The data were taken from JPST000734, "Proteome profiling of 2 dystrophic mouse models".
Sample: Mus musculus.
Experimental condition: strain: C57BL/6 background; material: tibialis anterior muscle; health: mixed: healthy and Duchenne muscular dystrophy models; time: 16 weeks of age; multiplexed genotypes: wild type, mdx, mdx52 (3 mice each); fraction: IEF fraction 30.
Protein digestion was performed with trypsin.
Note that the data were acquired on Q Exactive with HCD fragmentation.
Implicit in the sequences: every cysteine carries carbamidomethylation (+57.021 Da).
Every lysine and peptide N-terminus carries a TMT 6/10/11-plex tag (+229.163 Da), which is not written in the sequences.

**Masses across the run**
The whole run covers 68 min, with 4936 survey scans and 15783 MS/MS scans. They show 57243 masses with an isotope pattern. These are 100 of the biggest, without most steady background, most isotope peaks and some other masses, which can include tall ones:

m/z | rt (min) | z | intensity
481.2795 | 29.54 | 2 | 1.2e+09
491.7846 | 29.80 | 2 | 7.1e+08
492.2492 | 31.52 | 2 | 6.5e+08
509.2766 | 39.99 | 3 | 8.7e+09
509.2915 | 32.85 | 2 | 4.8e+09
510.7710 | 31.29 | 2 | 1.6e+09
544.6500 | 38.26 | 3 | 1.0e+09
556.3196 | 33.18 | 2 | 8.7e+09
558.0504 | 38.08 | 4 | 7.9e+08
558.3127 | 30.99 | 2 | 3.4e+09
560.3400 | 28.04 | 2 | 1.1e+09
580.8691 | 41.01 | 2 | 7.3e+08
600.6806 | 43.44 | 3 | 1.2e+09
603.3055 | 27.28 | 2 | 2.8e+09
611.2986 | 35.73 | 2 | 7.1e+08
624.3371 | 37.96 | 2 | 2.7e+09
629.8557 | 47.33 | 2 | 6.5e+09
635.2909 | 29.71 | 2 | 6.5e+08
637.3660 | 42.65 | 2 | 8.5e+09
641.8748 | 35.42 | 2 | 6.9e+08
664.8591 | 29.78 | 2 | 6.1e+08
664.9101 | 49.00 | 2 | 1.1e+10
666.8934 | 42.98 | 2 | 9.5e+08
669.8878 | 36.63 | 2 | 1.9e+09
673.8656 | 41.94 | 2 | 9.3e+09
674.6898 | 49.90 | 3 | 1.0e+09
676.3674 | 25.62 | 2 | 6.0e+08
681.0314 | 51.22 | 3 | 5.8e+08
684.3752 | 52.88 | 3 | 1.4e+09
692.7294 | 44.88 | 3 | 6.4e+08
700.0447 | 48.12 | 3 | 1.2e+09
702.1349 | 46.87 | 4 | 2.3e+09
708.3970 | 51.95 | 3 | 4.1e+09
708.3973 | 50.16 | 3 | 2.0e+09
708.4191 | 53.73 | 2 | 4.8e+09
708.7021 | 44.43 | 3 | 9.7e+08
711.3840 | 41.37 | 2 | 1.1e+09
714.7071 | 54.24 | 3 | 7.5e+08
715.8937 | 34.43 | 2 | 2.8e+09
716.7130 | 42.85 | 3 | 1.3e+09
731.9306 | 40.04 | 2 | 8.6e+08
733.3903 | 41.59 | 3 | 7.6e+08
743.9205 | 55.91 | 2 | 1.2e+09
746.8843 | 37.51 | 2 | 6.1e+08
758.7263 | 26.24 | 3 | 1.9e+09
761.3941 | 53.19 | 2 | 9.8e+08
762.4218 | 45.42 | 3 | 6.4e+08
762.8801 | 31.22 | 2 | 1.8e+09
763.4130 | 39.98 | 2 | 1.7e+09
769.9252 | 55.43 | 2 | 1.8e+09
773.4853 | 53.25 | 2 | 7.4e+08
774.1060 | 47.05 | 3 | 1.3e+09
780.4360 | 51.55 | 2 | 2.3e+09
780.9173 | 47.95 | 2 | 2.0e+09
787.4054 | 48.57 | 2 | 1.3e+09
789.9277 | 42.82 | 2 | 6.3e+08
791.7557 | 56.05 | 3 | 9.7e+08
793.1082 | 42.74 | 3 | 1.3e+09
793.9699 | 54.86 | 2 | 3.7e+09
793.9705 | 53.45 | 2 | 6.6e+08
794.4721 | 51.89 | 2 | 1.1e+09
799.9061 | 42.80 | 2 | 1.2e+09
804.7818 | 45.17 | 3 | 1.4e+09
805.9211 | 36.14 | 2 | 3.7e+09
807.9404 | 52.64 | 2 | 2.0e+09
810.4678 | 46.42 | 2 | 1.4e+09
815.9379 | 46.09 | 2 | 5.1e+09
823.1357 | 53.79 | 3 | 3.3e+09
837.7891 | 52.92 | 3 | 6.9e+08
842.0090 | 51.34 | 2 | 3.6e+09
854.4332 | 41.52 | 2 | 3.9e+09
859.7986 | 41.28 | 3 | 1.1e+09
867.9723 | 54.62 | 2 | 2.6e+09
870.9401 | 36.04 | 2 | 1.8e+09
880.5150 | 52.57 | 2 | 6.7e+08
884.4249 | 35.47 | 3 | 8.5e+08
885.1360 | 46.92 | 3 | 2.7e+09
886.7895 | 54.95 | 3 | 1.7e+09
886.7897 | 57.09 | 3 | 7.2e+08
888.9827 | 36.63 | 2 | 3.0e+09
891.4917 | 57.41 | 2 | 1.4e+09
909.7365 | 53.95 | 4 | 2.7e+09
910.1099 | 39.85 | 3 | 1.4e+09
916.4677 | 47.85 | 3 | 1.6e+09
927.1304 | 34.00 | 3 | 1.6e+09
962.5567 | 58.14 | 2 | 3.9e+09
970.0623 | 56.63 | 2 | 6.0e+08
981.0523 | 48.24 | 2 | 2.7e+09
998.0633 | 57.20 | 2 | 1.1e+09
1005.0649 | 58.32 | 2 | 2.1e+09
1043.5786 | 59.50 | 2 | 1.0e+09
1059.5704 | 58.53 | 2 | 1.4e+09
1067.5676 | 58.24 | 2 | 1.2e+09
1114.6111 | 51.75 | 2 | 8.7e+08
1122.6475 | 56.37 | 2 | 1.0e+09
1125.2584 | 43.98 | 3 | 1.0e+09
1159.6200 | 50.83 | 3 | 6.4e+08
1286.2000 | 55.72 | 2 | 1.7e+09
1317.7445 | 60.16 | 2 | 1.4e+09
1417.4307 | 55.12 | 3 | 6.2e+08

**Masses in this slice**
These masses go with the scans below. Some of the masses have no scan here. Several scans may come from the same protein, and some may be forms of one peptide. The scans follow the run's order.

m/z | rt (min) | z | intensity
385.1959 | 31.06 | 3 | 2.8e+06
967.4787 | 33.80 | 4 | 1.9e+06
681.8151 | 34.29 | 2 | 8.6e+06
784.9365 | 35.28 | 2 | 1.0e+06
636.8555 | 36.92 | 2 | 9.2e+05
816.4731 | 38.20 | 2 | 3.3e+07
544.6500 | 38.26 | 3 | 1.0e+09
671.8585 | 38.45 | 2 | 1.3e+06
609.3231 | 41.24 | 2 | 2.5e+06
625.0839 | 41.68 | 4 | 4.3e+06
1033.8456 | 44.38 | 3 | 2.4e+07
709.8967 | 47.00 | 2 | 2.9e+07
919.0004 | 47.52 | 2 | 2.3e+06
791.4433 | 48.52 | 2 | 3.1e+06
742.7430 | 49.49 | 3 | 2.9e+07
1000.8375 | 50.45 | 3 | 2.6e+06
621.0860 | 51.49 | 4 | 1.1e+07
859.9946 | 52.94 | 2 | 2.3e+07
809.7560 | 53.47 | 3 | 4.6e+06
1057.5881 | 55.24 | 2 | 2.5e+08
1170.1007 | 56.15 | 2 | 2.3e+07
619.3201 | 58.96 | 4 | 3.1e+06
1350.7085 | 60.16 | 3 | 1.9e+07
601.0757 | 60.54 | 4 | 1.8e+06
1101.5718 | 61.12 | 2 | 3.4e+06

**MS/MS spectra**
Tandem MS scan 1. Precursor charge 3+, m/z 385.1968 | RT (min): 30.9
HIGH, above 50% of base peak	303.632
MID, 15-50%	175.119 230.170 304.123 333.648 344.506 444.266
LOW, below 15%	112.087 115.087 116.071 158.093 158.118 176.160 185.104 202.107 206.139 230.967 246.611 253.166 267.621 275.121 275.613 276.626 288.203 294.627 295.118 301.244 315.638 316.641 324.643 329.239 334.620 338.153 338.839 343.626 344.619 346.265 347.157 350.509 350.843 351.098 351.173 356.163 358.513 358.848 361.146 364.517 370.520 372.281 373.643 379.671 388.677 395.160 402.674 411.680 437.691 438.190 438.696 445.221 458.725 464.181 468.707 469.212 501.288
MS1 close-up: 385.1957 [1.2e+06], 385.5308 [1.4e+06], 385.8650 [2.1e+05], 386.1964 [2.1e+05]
Fragment annotation: -
Potential peptides: no peptide assigned

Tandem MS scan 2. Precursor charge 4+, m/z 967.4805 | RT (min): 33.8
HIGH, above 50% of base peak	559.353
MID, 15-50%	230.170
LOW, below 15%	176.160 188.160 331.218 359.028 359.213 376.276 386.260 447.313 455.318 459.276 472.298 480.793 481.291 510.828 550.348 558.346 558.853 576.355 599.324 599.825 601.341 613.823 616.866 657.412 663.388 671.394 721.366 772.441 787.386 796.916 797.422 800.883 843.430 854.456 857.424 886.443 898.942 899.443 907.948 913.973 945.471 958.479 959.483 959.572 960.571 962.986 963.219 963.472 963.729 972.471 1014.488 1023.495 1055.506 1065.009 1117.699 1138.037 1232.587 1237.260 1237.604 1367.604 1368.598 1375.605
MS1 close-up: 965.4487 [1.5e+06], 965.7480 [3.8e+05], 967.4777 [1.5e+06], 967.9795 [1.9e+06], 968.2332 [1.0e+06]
Fragment annotation: y1 +K = 376.276, y2 +A = 447.313, y3 +E = 576.355, y4 +S = 663.388, y5(2+) +K = 510.828, y6 +P = 1117.699, y6(2+) = 559.353, y7(2+) +D = 616.866, y10(2+) +ACE = 796.916, b1 +E = 359.213, b2 +L = 472.298, b3 +E = 601.341, b11(2+) = 800.883, b12(2+) +I = 857.424, b13(2+) +T = 907.948, b14(2+) +E = 972.471, b17(2+) +TTE = 1138.037, b21(2+) = 1375.605, y3-H2O = 558.346, y6-H2O(2+) = 550.348, b5-NH3 = 854.456, b13-H2O(2+) = 898.942, b13-NH3(2+) = 899.443, b14-H2O(2+) = 963.472, b15-NH3(2+) = 1014.488, b16-NH3(2+) = 1065.009, a1 = 331.218, prec-H2O(4+) = 962.986, prec-NH3(4+) = 963.219, int(PK) = 455.318, int(PKSE) = 671.394, intact tag = 230.170
Potential peptides:
#1 ELENRPQENTCITETTEACEDPKSEAK (confident, 99%)

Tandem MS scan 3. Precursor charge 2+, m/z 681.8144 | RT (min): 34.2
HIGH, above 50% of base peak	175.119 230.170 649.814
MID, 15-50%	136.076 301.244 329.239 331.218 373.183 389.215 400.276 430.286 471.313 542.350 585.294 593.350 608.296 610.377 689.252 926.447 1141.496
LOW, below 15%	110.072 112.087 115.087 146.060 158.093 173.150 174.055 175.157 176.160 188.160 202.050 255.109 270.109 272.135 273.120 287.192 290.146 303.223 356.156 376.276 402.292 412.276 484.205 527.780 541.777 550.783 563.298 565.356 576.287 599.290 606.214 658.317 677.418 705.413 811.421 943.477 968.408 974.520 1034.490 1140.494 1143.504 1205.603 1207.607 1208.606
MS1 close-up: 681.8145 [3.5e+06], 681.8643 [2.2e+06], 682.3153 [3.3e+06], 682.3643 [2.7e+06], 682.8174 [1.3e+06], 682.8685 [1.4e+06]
Fragment annotation: b1 +T = 331.218, b2 +V = 430.286, b3 +Y = 593.350, b4 +W(+31.99) = 811.421, b5 +D = 926.447, b6(2+) +R = 541.777, b7(2+) +D = 599.290, y3-CH4SO = 373.183, y7-CH4SO = 968.408, b2-H2O = 412.276, a1 = 303.223, a2 = 402.292, a3 = 565.356, prec-CH4SO(2+) = 649.814, imm(R-NH3) = 112.087, imm(Y) = 136.076, intact tag = 230.170
Potential peptides:
#1 TVYW(+31.99)DRDM(+15.99) (fairly confident, 90%)

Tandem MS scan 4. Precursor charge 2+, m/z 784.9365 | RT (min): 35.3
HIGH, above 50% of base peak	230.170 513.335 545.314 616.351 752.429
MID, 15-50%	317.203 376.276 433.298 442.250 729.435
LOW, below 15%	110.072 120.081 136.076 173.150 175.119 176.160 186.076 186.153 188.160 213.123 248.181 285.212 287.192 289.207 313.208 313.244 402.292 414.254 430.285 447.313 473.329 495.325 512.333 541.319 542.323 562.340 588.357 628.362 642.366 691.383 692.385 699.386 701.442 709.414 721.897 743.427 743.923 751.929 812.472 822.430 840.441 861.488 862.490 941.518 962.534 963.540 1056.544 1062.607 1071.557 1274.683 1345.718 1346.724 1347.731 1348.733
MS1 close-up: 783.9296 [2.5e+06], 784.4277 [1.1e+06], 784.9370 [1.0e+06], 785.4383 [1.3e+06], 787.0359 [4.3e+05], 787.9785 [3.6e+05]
Fragment annotation: y1 +K = 376.276, y2 +H = 513.335, y3 +N(+0.98) = 628.362, y5 +PD = 840.441, b1 +S = 317.203, b2 +L = 430.285, b3 +D = 545.314, b4 +A = 616.351, b5 +I = 729.435, b7 +PD = 941.518, b8 +N(+0.98) = 1056.544, y2-H2O = 495.325, y5-H2O = 822.430, a1 = 289.207, a2 = 402.292, a4 = 588.357, a5 = 701.442, imm(H) = 110.072, intact tag = 230.170
Potential peptides:
#1 SLDAIPDN(+0.98)HK (confident, 99%)

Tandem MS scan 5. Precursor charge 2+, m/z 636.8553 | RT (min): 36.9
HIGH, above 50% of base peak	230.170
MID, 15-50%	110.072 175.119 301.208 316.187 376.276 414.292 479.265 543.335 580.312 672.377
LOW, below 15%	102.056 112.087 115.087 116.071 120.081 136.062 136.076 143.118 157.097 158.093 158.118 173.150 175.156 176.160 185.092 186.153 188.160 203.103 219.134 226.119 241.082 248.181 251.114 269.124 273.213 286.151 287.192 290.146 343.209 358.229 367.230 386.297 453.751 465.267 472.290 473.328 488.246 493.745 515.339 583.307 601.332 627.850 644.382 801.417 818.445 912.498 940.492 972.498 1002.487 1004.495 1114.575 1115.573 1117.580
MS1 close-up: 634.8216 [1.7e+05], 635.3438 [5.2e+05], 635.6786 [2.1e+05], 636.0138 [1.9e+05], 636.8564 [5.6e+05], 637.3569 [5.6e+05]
Fragment annotation: y2 +SL = 219.134, y3 +P = 316.187, y4 +R = 472.290, y5 +E = 601.332, y8 +LEE = 972.498, b1 +A = 301.208, b2 +L = 414.292, b3 +E = 543.335, b4 +E = 672.377, b5 +E = 801.417, b6(2+) +R = 479.265, b6-NH3 = 940.492, a1 = 273.213, a2 = 386.297, a3 = 515.339, a4 = 644.382, prec-H2O(2+) = 627.850, imm(E) = 102.056, imm(R-NH3) = 112.087, intact tag = 230.170
Potential peptides:
#1 ALEEERPSL (confident, 99%)

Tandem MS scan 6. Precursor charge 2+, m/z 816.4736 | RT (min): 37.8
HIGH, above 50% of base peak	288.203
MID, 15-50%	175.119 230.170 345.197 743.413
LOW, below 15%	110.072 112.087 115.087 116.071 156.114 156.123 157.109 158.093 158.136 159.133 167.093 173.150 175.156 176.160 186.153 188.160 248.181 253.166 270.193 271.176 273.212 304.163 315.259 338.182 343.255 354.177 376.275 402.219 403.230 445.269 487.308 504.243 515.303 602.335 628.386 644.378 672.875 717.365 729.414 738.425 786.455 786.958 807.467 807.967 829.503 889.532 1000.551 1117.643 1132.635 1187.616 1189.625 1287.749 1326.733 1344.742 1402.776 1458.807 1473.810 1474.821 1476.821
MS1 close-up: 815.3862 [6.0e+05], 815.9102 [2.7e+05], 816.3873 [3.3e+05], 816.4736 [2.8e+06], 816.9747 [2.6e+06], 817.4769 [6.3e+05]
Fragment annotation: y1 +R = 175.119, y2 +L = 288.203, y3 +D = 403.230, y5 +KE = 889.532, y5(2+) = 445.269, y7 +ID = 1117.643, y9 +GI = 1287.749, y9(2+) = 644.378, b1 +D = 345.197, b2 +G = 402.219, b3 +I = 515.303, b4 +I = 628.386, b5 +D = 743.413, b8 +KED = 1344.742, b8(2+) = 672.875, b9(2+) +L = 729.414, y1-H2O = 157.109, y1-NH3 = 158.093, y2-H2O = 270.193, y2-NH3 = 271.176, b8-H2O = 1326.733, a3 = 487.308, prec-H2O(2+) = 807.467, prec-NH3(2+) = 807.967, int(DKE) = 602.335, int(DKED) = 717.365, imm(R-NH3) = 112.087, intact tag = 230.170
Potential peptides:
#1 DGIIDKEDLR (confident, 99%)

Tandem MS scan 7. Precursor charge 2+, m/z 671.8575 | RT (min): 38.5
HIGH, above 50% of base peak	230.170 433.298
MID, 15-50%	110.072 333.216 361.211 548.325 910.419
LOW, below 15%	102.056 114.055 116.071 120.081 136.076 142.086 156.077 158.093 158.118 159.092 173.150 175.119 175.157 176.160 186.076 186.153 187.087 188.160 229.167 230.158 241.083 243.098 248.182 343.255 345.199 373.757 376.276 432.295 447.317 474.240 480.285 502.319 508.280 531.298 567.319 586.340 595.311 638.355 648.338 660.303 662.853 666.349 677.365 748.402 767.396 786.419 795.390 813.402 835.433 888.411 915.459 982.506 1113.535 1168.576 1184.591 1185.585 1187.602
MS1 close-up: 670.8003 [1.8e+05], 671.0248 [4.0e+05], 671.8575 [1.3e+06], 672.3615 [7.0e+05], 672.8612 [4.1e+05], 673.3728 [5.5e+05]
Fragment annotation: y1 +K = 376.276, y2 +G = 433.298, y3 +N(+0.98) = 548.325, y4 +E = 677.365, y5 +A = 748.402, y6 +S = 835.433, y7 +F = 982.506, b1 +M = 361.211, b2 +F = 508.280, b3 +S = 595.311, b4 +A = 666.349, b5 +E = 795.390, b6 +N(+0.98) = 910.419, y3-NH3 = 531.298, b4-H2O = 648.338, a1 = 333.216, a2 = 480.285, a3 = 567.319, a4 = 638.355, a5 = 767.396, prec-H2O(2+) = 662.853, imm(E) = 102.056, imm(F) = 120.081, intact tag = 230.170
Potential peptides:
#1 MFSAEN(+0.98)GK (confident, 99%)

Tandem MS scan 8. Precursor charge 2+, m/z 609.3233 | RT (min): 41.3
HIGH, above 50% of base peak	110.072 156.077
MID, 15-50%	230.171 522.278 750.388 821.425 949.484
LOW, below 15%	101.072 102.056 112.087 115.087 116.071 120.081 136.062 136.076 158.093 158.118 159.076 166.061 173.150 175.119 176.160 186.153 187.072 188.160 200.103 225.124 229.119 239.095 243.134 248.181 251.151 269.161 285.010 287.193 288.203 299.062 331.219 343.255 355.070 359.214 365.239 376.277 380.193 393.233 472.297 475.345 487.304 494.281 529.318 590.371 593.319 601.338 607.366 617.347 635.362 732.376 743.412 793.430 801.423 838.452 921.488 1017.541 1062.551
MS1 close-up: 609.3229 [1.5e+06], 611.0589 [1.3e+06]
Fragment annotation: y1 +H = 156.077, y2 +L = 269.161, b1 +Y = 393.233, b2 +E = 522.278, b3 +L = 635.362, b4 +D = 750.388, b5 +A = 821.425, b6 +Q = 949.484, y2-H2O = 251.151, y3-NH3 = 380.193, b3-H2O = 617.347, b4-H2O = 732.376, a1 = 365.239, a2 = 494.281, a3 = 607.366, a5 = 793.430, a6 = 921.488, int(DA-CO) = 159.076, int(DA) = 187.072, int(AQ) = 200.103, int(EL-H2O) = 225.124, int(LD) = 229.119, int(EL) = 243.134, imm(Q) = 101.072, imm(E) = 102.056, imm(H) = 110.072, imm(Y) = 136.076, intact tag = 230.171
Potential peptides:
#1 YELDAQLH (confident, 99%)

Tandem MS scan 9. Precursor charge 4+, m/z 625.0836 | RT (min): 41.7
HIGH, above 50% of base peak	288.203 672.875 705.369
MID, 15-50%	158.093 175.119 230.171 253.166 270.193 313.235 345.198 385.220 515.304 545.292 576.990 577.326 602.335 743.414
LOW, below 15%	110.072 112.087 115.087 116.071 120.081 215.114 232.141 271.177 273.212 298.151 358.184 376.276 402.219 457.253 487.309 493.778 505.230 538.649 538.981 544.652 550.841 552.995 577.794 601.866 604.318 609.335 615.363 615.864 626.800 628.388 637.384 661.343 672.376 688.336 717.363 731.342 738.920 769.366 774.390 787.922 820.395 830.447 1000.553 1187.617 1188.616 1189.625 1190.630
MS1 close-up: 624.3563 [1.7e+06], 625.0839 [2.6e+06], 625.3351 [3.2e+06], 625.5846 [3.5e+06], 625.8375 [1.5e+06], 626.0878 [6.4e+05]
Against scan 6, this peptide measures about 865.37 Da heavier. Recurring here: that scan's b1, b2, b3, b4, b5, b8(2+) and y1.
Fragment annotation: y1 +R = 175.119, y2 +G = 232.141, y7 = 769.366, b1 +D = 345.198, b2 +G = 402.219, b3 +I = 515.304, b4 +I = 628.388, b5 +D = 743.414, b6(2+) +K = 550.841, b7(2+) +E = 615.363, b8(2+) +D = 672.875, b10(3+) +LR = 538.649, b11(3+) +D = 576.990, y1-NH3 = 158.093, y2-NH3 = 215.114, y5-CH4SO = 457.253, y6-CH4SO = 604.318, y7-CH4SO = 705.369, y8-CH4SO = 820.395, a3 = 487.309, int(DLR) = 385.220, int(DKE) = 602.335, int(DKED) = 717.363, imm(R-NH3) = 112.087, imm(F) = 120.081, intact tag = 230.171, b10(3+)+i = 538.981, b11(3+)+i = 577.326, b7(2+)+i = 615.864
Potential peptides:
#1 DGIIDKEDLRDTFAAM(+15.99)GR (confident, 99%)

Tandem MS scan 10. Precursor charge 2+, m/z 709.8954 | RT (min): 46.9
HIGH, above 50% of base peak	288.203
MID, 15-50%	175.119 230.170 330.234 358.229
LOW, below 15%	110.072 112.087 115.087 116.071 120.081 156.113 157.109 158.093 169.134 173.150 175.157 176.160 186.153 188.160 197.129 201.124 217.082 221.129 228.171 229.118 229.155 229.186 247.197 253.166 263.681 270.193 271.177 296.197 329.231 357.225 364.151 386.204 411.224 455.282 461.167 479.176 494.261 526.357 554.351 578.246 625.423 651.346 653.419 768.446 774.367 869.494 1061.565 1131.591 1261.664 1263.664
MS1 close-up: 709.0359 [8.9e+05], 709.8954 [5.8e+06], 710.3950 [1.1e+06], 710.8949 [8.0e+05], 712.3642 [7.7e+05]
Fragment annotation: y1 +R = 175.119, y2 +I = 288.203, y5 +TFD = 651.346, y9 = 1061.565, b1 +Q = 358.229, b2 +P = 455.282, b3 +V = 554.351, b4 +V = 653.419, b5 +D = 768.446, b6 +T = 869.494, b8 +FD = 1131.591, y1-H2O = 157.109, y1-NH3 = 158.093, y2-H2O = 270.193, y2-NH3 = 271.177, y3-NH3 = 386.204, a1 = 330.234, a3 = 526.357, a4 = 625.423, int(PV-CO) = 169.134, int(PV) = 197.129, int(DI-CO) = 201.124, int(DT) = 217.082, int(DI) = 229.118, int(PVV) = 296.197, int(DTF) = 364.151, int(PVVD) = 411.224, int(DTFD) = 479.176, imm(R-NH3) = 112.087, imm(F) = 120.081, intact tag = 230.170
Potential peptides:
#1 QPVVDTFDIR (confident, 99%)

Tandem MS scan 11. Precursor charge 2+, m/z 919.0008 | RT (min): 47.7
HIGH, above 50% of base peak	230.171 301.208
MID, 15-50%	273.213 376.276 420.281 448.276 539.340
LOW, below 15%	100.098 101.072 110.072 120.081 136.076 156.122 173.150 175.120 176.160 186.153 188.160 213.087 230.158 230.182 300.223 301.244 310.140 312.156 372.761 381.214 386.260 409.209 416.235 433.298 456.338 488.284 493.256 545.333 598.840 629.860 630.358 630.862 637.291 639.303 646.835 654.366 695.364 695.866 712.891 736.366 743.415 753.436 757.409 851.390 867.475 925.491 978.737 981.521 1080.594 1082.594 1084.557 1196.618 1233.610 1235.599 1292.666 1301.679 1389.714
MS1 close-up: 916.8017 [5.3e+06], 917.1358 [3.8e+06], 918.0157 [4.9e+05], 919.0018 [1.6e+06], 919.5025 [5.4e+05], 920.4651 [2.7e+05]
Fragment annotation: y1 +K = 376.276, y2 +Y = 539.340, y3 +D = 654.366, y4 +V = 753.436, y5 +N = 867.475, y7 +GG = 981.521, y8 +V = 1080.594, y10 +PD = 1292.666, y10(2+) = 646.835, y11 +P = 1389.714, y11(2+) = 695.364, b1 +A = 301.208, b2 +F = 448.276, b3 +P = 545.333, b5 +PD = 757.409, b9 = 1084.557, a1 = 273.213, a2 = 420.281, int(PD) = 213.087, int(PPD) = 310.140, int(PDV) = 312.156, int(PPDV) = 409.209, imm(F) = 120.081, imm(Y) = 136.076, intact tag = 230.171
Potential peptides:
#1 AFPPDVGGNVDYK (confident, 99%)

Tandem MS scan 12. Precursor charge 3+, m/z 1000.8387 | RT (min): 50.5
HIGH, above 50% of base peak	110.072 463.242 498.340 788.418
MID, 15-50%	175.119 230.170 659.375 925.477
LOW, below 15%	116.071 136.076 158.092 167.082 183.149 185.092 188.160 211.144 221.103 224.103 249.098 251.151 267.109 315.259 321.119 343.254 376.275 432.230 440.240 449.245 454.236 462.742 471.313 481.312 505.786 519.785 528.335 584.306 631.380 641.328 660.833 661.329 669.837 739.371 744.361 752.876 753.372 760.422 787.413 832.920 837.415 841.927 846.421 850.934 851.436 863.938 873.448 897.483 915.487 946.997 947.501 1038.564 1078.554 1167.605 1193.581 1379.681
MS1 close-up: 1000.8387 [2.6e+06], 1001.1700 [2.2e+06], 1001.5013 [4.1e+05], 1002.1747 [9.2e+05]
Fragment annotation: y1 +R = 175.119, y4 +PLI = 498.340, y8 = 915.487, y9 +Y = 1078.554, y10 +D = 1193.581, y12 +SV = 1379.681, b1 +I = 343.254, b2 +Q = 471.313, b3 +G = 528.335, b4 +M = 659.375, b5 +E = 788.418, b6 +H = 925.477, b6(2+) = 463.242, b7 +L = 1038.564, b7(2+) = 519.785, b8 +E = 1167.605, b8(2+) = 584.306, b9(2+) +N = 641.328, b10(2+) +G = 669.837, y1-NH3 = 158.092, y4-NH3 = 481.312, y8-H2O = 897.483, y8-H2O(2+) = 449.245, b6-H2O(2+) = 454.236, b10-H2O(2+) = 660.833, b10-NH3(2+) = 661.329, b12-H2O(2+) = 752.876, b12-NH3(2+) = 753.372, b14-NH3(2+) = 846.421, a1 = 315.259, a4 = 631.380, a5 = 760.422, int(PS-H2O) = 167.082, int(PL-CO) = 183.149, int(PS) = 185.092, int(PL) = 211.144, int(EH-H2O) = 249.098, int(HL) = 251.151, int(EH) = 267.109, imm(H) = 110.072, imm(Y) = 136.076, intact tag = 230.170
Potential peptides:
#1 IQGMEHLENGPSVSVDYNTSDPLIR (confident, 99%)

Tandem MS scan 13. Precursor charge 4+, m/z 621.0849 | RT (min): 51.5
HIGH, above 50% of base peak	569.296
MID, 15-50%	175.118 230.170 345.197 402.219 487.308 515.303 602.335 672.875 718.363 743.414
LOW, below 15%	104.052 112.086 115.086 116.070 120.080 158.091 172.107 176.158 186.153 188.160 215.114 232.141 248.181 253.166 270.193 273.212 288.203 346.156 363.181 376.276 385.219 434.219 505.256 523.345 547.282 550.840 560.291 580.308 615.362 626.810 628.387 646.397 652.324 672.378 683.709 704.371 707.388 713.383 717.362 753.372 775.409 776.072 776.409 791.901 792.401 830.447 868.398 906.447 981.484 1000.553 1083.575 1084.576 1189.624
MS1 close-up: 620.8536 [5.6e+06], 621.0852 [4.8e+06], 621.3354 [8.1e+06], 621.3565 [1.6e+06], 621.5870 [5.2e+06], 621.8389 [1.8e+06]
Compared with scan 9, this peptide measures about 15.99 Da lighter. The peaks in common include that scan's b3, b4, b5, b6(2+), b7(2+), b8(2+), y1 and y2. Moved by the same mass: that scan's y7 to 753.372.
Fragment annotation: y1 +R = 175.118, y2 +G = 232.141, y3 +M = 363.181, y4 +A = 434.219, y5 +A = 505.256, y6 +F = 652.324, y7 +T = 753.372, y8 +D = 868.398, y10(2+) +LR = 569.296, y11(2+) +D = 626.810, y13(3+) +KE = 580.308, b1 +D = 345.197, b2 +G = 402.219, b3 +I = 515.303, b4 +I = 628.387, b5 +D = 743.414, b6(2+) +K = 550.840, b7(2+) +E = 615.362, b8(2+) +D = 672.875, y1-NH3 = 158.091, y2-NH3 = 215.114, y3-NH3 = 346.156, y10-H2O(2+) = 560.291, a3 = 487.308, int(LR) = 270.193, int(DLR) = 385.219, int(DKE) = 602.335, int(DKED) = 717.362, imm(M) = 104.052, imm(R-NH3) = 112.086, imm(F) = 120.080, intact tag = 230.170
Potential peptides:
#1 DGIIDKEDLRDTFAAMGR (confident, 99%)

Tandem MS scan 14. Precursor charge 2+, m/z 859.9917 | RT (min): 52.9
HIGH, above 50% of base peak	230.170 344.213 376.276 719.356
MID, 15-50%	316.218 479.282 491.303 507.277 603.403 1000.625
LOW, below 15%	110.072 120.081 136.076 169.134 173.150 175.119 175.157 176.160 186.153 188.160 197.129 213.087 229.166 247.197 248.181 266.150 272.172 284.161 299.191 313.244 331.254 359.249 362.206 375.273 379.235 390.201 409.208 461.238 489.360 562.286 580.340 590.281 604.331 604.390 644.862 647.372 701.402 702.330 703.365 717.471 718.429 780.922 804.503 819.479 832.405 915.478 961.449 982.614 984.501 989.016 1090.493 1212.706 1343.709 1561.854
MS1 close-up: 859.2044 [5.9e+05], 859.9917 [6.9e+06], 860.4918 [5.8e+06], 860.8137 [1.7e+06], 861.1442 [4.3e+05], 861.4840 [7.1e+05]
Fragment annotation: y1 +K = 376.276, y2 +D = 491.303, y3 +I = 604.390, y4 +I = 717.471, y5 +S = 804.503, y7 +PV = 1000.625, y9 +PD = 1212.706, b1 +N = 344.213, b2 +Y = 507.277, b3 +P = 604.331, b4 +D = 719.356, b6 +PV = 915.478, b10 = 1343.709, y1-NH3 = 359.249, y7-H2O = 982.614, b4-NH3 = 702.330, b7-H2O = 984.501, a1 = 316.218, a2 = 479.282, int(PV-CO) = 169.134, int(PV) = 197.129, int(PD) = 213.087, int(PVS-H2O) = 266.150, int(PVS) = 284.161, int(PDPV) = 409.208, imm(Y) = 136.076, intact tag = 230.170
Potential peptides:
#1 NYPDPVSIIDK (confident, 99%)

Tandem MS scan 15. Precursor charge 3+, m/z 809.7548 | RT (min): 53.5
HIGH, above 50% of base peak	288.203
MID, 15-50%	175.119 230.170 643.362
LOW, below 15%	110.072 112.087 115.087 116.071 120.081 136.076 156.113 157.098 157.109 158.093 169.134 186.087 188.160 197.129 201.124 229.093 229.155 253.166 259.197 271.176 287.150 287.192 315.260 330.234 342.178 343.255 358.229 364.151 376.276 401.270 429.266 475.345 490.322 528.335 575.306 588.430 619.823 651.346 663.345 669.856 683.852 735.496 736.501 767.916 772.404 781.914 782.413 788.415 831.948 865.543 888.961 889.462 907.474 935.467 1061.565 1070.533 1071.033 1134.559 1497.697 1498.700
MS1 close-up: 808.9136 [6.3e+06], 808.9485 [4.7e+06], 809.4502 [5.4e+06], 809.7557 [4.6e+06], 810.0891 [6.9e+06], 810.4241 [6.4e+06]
Against scan 10, this peptide measures about 1008.47 Da heavier. Recurring here: scan 10's y1, y2, y5 and y9.
Fragment annotation: y1 +R = 175.119, y2 +I = 288.203, y5 +TFD = 651.346, y9 = 1061.565, y18(2+) = 1071.033, b1 +G = 287.192, b2 +A = 358.229, b3 +A = 429.266, b4 +V = 528.335, b5 +D = 643.362, b6 +E = 772.404, b7 +Y = 935.467, b9(2+) +FR = 619.823, b10(2+) +Q = 683.852, b12(2+) +PV = 781.914, b14(2+) +VD = 888.961, b17(2+) +TFD = 1070.533, y1-H2O = 157.109, y1-NH3 = 158.093, y2-NH3 = 271.176, a1 = 259.197, a2 = 330.234, a3 = 401.270, a7 = 907.474, int(PV-CO) = 169.134, int(PV) = 197.129, int(DTF) = 364.151, imm(R-NH3) = 112.087, imm(F) = 120.081, imm(Y) = 136.076, intact tag = 230.170, b12(2+)+i = 782.413, b14(2+)+i = 889.462
Potential peptides:
#1 GAAVDEYFRQPVVDTFDIR (confident, 99%)

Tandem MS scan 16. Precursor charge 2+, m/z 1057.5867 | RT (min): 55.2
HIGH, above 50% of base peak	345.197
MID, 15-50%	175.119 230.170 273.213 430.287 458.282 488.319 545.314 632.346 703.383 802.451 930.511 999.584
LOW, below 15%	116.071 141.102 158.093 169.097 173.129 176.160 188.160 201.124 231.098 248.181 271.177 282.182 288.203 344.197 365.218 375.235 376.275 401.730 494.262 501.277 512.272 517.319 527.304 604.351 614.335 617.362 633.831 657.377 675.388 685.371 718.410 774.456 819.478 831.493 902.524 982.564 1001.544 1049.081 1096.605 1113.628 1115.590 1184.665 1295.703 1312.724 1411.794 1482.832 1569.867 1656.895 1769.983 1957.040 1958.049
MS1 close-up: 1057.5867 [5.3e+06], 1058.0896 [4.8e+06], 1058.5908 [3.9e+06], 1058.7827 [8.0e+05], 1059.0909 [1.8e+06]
Fragment annotation: y1 +R = 175.119, y2 +L = 288.203, y3 +S = 375.235, y4 +L = 488.319, y5 +E = 617.362, y6 +T = 718.410, y7 +L = 831.493, y8 +A = 902.524, y9 +P = 999.584, y10 +N = 1113.628, y11 +A = 1184.665, y12 +Q = 1312.724, y13 +V = 1411.794, y14 +A = 1482.832, y15 +S = 1569.867, y16 +S = 1656.895, y17 +I = 1769.983, b1 +D = 345.197, b2 +I = 458.282, b3 +S = 545.314, b4 +S = 632.346, b5 +A = 703.383, b6 +V = 802.451, b7 +Q = 930.511, b8 +A = 1001.544, b9 +N = 1115.590, y1-NH3 = 158.093, y2-NH3 = 271.177, y9-NH3 = 982.564, y10-NH3 = 1096.605, y12-NH3 = 1295.703, b3-H2O = 527.304, b4-H2O = 614.335, b5-H2O = 685.371, a2 = 430.287, a3 = 517.319, a4 = 604.351, a5 = 675.388, a6 = 774.456, prec-NH3(2+) = 1049.081, int(PA-CO) = 141.102, int(PA) = 169.097, int(IS-CO) = 173.129, int(IS) = 201.124, int(TE) = 231.098, int(PAL) = 282.182, int(PALTE) = 512.272, intact tag = 230.170
Potential peptides:
#1 DISSAVQANPALTELSLR (confident, 99%)

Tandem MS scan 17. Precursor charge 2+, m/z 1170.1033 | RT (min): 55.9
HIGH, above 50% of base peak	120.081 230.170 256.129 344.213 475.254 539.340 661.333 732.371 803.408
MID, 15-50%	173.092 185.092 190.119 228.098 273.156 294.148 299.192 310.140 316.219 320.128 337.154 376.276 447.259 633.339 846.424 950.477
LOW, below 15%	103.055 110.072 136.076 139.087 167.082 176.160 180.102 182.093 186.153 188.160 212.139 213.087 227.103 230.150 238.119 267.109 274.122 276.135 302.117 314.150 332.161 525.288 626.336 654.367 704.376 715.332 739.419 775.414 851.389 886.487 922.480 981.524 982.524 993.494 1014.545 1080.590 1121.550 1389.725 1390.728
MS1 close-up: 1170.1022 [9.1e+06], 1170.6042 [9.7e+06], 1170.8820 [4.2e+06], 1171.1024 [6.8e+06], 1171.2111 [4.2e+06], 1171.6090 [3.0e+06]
Against scan 11, the neutral mass is about 502.20 Da heavier. The peaks in common include scan 11's y1, y2, y3, y7, y8 and y11. Shifted by that mass: scan 11's b1 to 803.408 (b5 here), b2 to 950.477 (b6 here).
Fragment annotation: y1 +K = 376.276, y2 +Y = 539.340, y3 +D = 654.367, y7 = 981.524, y8 +V = 1080.590, y11 +PPD = 1389.725, b1 +N = 344.213, b2 +M = 475.254, b3 +W = 661.333, b4 +A = 732.371, b5 +A = 803.408, b6 +F = 950.477, a1 = 316.219, a2 = 447.259, a3 = 633.339, a4 = 704.376, a5 = 775.414, a6 = 922.480, int(PD-CO) = 185.092, int(PD) = 213.087, int(PPD) = 310.140, imm(F) = 120.081, imm(Y) = 136.076, intact tag = 230.170, y7+i = 982.524, y11+i = 1390.728
Potential peptides:
#1 NMWAAFPPDVGGNVDYK (confident, 99%)

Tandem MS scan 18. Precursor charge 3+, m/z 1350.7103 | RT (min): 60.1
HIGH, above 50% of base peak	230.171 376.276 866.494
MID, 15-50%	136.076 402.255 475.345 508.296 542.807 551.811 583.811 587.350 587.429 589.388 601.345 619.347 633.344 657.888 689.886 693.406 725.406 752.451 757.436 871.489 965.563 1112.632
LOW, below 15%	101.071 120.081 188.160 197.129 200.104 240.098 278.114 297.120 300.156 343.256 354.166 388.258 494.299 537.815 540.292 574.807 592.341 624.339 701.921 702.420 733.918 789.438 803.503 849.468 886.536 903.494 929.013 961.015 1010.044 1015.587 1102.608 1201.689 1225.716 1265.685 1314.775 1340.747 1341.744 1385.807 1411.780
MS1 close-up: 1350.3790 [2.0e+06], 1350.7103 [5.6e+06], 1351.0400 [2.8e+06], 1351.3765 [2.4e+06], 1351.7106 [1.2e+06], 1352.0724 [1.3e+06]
Fragment annotation: y1 +K = 376.276, y2 +V = 475.345, y3 +N = 589.388, y4 +Y = 752.451, y5 +N = 866.494, y6 +V = 965.563, y7 +F = 1112.632, y8 +L = 1225.716, y9 +D = 1340.747, y10 +A = 1411.780, b1 +K = 587.429, b3 +SE = 803.503, b3(2+) = 402.255, b5(2+) +M(+15.99)E = 540.292, b6(2+) +S = 583.811, b7 +V = 1265.685, b7(2+) = 633.344, b8(2+) +L = 689.886, b9(2+) +A = 725.406, b10(2+) +Q = 789.438, b12(2+) +LD = 903.494, y5-NH3 = 849.468, b4-CH4SO = 886.536, b5-CH4SO = 1015.587, b6-H2O(2+) = 574.807, b7-CH4SO = 1201.689, b7-H2O(2+) = 624.339, b8-CH4SO = 1314.775, b9-CH4SO = 1385.807, int(AQ) = 200.104, int(NY) = 278.114, int(LAD) = 300.156, imm(Q) = 101.071, imm(F) = 120.081, imm(Y) = 136.076, intact tag = 230.171, y9+i = 1341.744
Potential peptides:
#1 KSEM(+15.99)ESVLAQLDNYGQQELADLFVNYNVK as its M+1 isotope (tentative, 55%)
#2 KSEM(+15.99)ESVLAQLDN(+0.98)YGQQELADLFVNYNVK (doubtful, 35%)
The extra dalton could be deamidation or an isotope peak.

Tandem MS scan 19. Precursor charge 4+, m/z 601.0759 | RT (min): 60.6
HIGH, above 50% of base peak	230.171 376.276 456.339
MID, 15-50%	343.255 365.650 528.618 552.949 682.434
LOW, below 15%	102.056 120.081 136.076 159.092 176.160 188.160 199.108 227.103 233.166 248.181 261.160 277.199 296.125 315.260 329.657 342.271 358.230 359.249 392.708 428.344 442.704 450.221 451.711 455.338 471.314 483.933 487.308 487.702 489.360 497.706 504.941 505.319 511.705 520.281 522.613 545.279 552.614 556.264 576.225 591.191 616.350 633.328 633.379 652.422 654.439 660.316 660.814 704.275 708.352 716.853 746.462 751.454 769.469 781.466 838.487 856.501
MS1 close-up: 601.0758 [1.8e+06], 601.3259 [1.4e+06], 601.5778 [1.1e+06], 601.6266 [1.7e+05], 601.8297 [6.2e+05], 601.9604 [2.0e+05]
Fragment annotation: y1 +K = 376.276, y2 +E = 505.319, y3 +Q = 633.379, y4 +L = 746.462, y5(2+) +D(+37.95) = 450.221, y8(2+) +FLC = 660.316, y9(2+) +L = 716.853, b1 +I = 343.255, b2 +L = 456.339, b4 +PE = 682.434, b5 +S = 769.469, b6 +S = 856.501, y1-NH3 = 359.249, y2-H2O = 487.308, y3-NH3 = 616.350, b5-H2O = 751.454, b6-H2O = 838.487, a1 = 315.260, a2 = 428.344, a4 = 654.439, int(PE-CO) = 199.108, int(PE) = 227.103, int(LF-CO) = 233.166, int(LF) = 261.160, imm(E) = 102.056, imm(F) = 120.081, intact tag = 230.171, y8(2+)+i = 660.814
Potential peptides:
#1 ILPESSILFLCDLQEK with a calcium ion in place of two protons (+37.947 Da) (unlocalised) (fairly confident, 90%)

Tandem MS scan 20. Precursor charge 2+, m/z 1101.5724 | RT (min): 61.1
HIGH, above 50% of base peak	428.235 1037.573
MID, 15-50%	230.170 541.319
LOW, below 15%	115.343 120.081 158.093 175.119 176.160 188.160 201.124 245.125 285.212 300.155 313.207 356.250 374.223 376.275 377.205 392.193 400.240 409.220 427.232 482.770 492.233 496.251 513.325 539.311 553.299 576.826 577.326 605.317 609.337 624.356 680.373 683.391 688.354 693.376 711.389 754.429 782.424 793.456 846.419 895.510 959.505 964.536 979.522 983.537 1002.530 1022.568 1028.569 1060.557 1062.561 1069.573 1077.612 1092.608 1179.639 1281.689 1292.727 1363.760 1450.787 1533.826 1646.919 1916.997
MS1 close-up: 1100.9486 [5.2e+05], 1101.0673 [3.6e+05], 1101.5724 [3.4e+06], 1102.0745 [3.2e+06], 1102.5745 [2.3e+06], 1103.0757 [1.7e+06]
Fragment annotation: y1 +R = 175.119, y3 +FS = 409.220, y4 +S = 496.251, y5 +L = 609.337, y6 +A = 680.373, y7 +L = 793.456, y9 +GE = 979.522, y10 +L = 1092.608, y11 +S = 1179.639, y12 +L = 1292.727, y13 +A = 1363.760, y14 +S = 1450.787, b1 +M(+15.99) = 377.205, b2 +D = 492.233, b3 +L = 605.317, y1-NH3 = 158.093, y2-NH3 = 245.125, y3-NH3 = 392.193, y15-CH4SO = 1533.826, y16-CH4SO = 1646.919, b2-CH4SO = 428.235, b3-CH4SO = 541.319, b4-CH4SO = 688.354, b6-CH4SO = 846.419, b7-CH4SO = 959.505, a3 = 577.326, prec-CH4SO(2+) = 1069.573, int(LGE) = 300.155, imm(F) = 120.081, intact tag = 230.170
Potential peptides:
#1 M(+15.99)DLM(+15.99)SALSLGELALSFSR (confident, 99%)

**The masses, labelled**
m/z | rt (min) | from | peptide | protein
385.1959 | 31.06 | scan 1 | not assigned | -
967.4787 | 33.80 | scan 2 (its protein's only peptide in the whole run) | ELENRPQENTCITETTEACEDPKSEAK | Dnajc21 (rests on one peptide)
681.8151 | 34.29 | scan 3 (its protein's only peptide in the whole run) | TVYW(+31.99)DRDM(+15.99) | B2m (rests on one peptide)
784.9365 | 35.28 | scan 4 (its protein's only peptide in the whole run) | SLDAIPDN(+0.98)HK | Capzb (rests on one peptide)
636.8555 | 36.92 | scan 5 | ALEEERPSL | Rnh1
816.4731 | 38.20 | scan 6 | DGIIDKEDLR | Myl11
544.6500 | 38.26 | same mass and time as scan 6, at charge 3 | DGIIDKEDLR | Myl11
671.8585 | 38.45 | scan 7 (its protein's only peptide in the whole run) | MFSAEN(+0.98)GK | Taldo1 (rests on one peptide)
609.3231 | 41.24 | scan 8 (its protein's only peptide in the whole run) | YELDAQLH | Rhbdf1 (rests on one peptide)
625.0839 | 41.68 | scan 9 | DGIIDKEDLRDTFAAM(+15.99)GR | Myl11
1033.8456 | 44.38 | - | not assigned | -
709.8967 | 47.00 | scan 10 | QPVVDTFDIR | Carm1
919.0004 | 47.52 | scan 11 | AFPPDVGGNVDYK | Myl11
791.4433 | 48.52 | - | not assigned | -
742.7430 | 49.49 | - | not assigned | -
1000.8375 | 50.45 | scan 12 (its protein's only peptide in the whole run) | IQGMEHLENGPSVSVDYNTSDPLIR | Tns1 (rests on one peptide)
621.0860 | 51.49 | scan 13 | DGIIDKEDLRDTFAAMGR | Myl11
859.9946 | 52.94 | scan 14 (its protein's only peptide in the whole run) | NYPDPVSIIDK | Iars1 (rests on one peptide)
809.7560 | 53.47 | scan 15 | GAAVDEYFRQPVVDTFDIR | Carm1
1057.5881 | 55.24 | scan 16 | DISSAVQANPALTELSLR | Rnh1
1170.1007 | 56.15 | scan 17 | NMWAAFPPDVGGNVDYK | Myl11
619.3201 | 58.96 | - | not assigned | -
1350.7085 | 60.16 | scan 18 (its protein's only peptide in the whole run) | KSEM(+15.99)ESVLAQLDNYGQQELADLFVNYNVK as its M+1 isotope (uncertain) | Gars1 (rests on one peptide)
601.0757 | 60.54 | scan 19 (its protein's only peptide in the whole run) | ILPESSILFLCDLQEK with a calcium ion in place of two protons (+37.947 Da) (unlocalised) | Isoc2a (rests on one peptide)
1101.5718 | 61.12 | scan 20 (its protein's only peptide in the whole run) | M(+15.99)DLM(+15.99)SALSLGELALSFSR | Tmem38a (rests on one peptide)

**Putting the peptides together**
- Scans 5 and 16: 2 peptides of Ribonuclease inhibitor (Rnh1, Q91VI7). These scans cover residues 42-59 and 444-452 of its 456 residues.
- Scans 6, 9, 11, 13 and 17: 4 peptides of Myosin regulatory light chain 11 (Myl11, P97457). These scans cover residues 42-59 and 138-154 of its 169 residues.
- Scans 10 and 15: 2 peptides of Histone-arginine methyltransferase CARM1 (Carm1, Q9WVG6). These scans cover residues 329-347 of its 608 residues.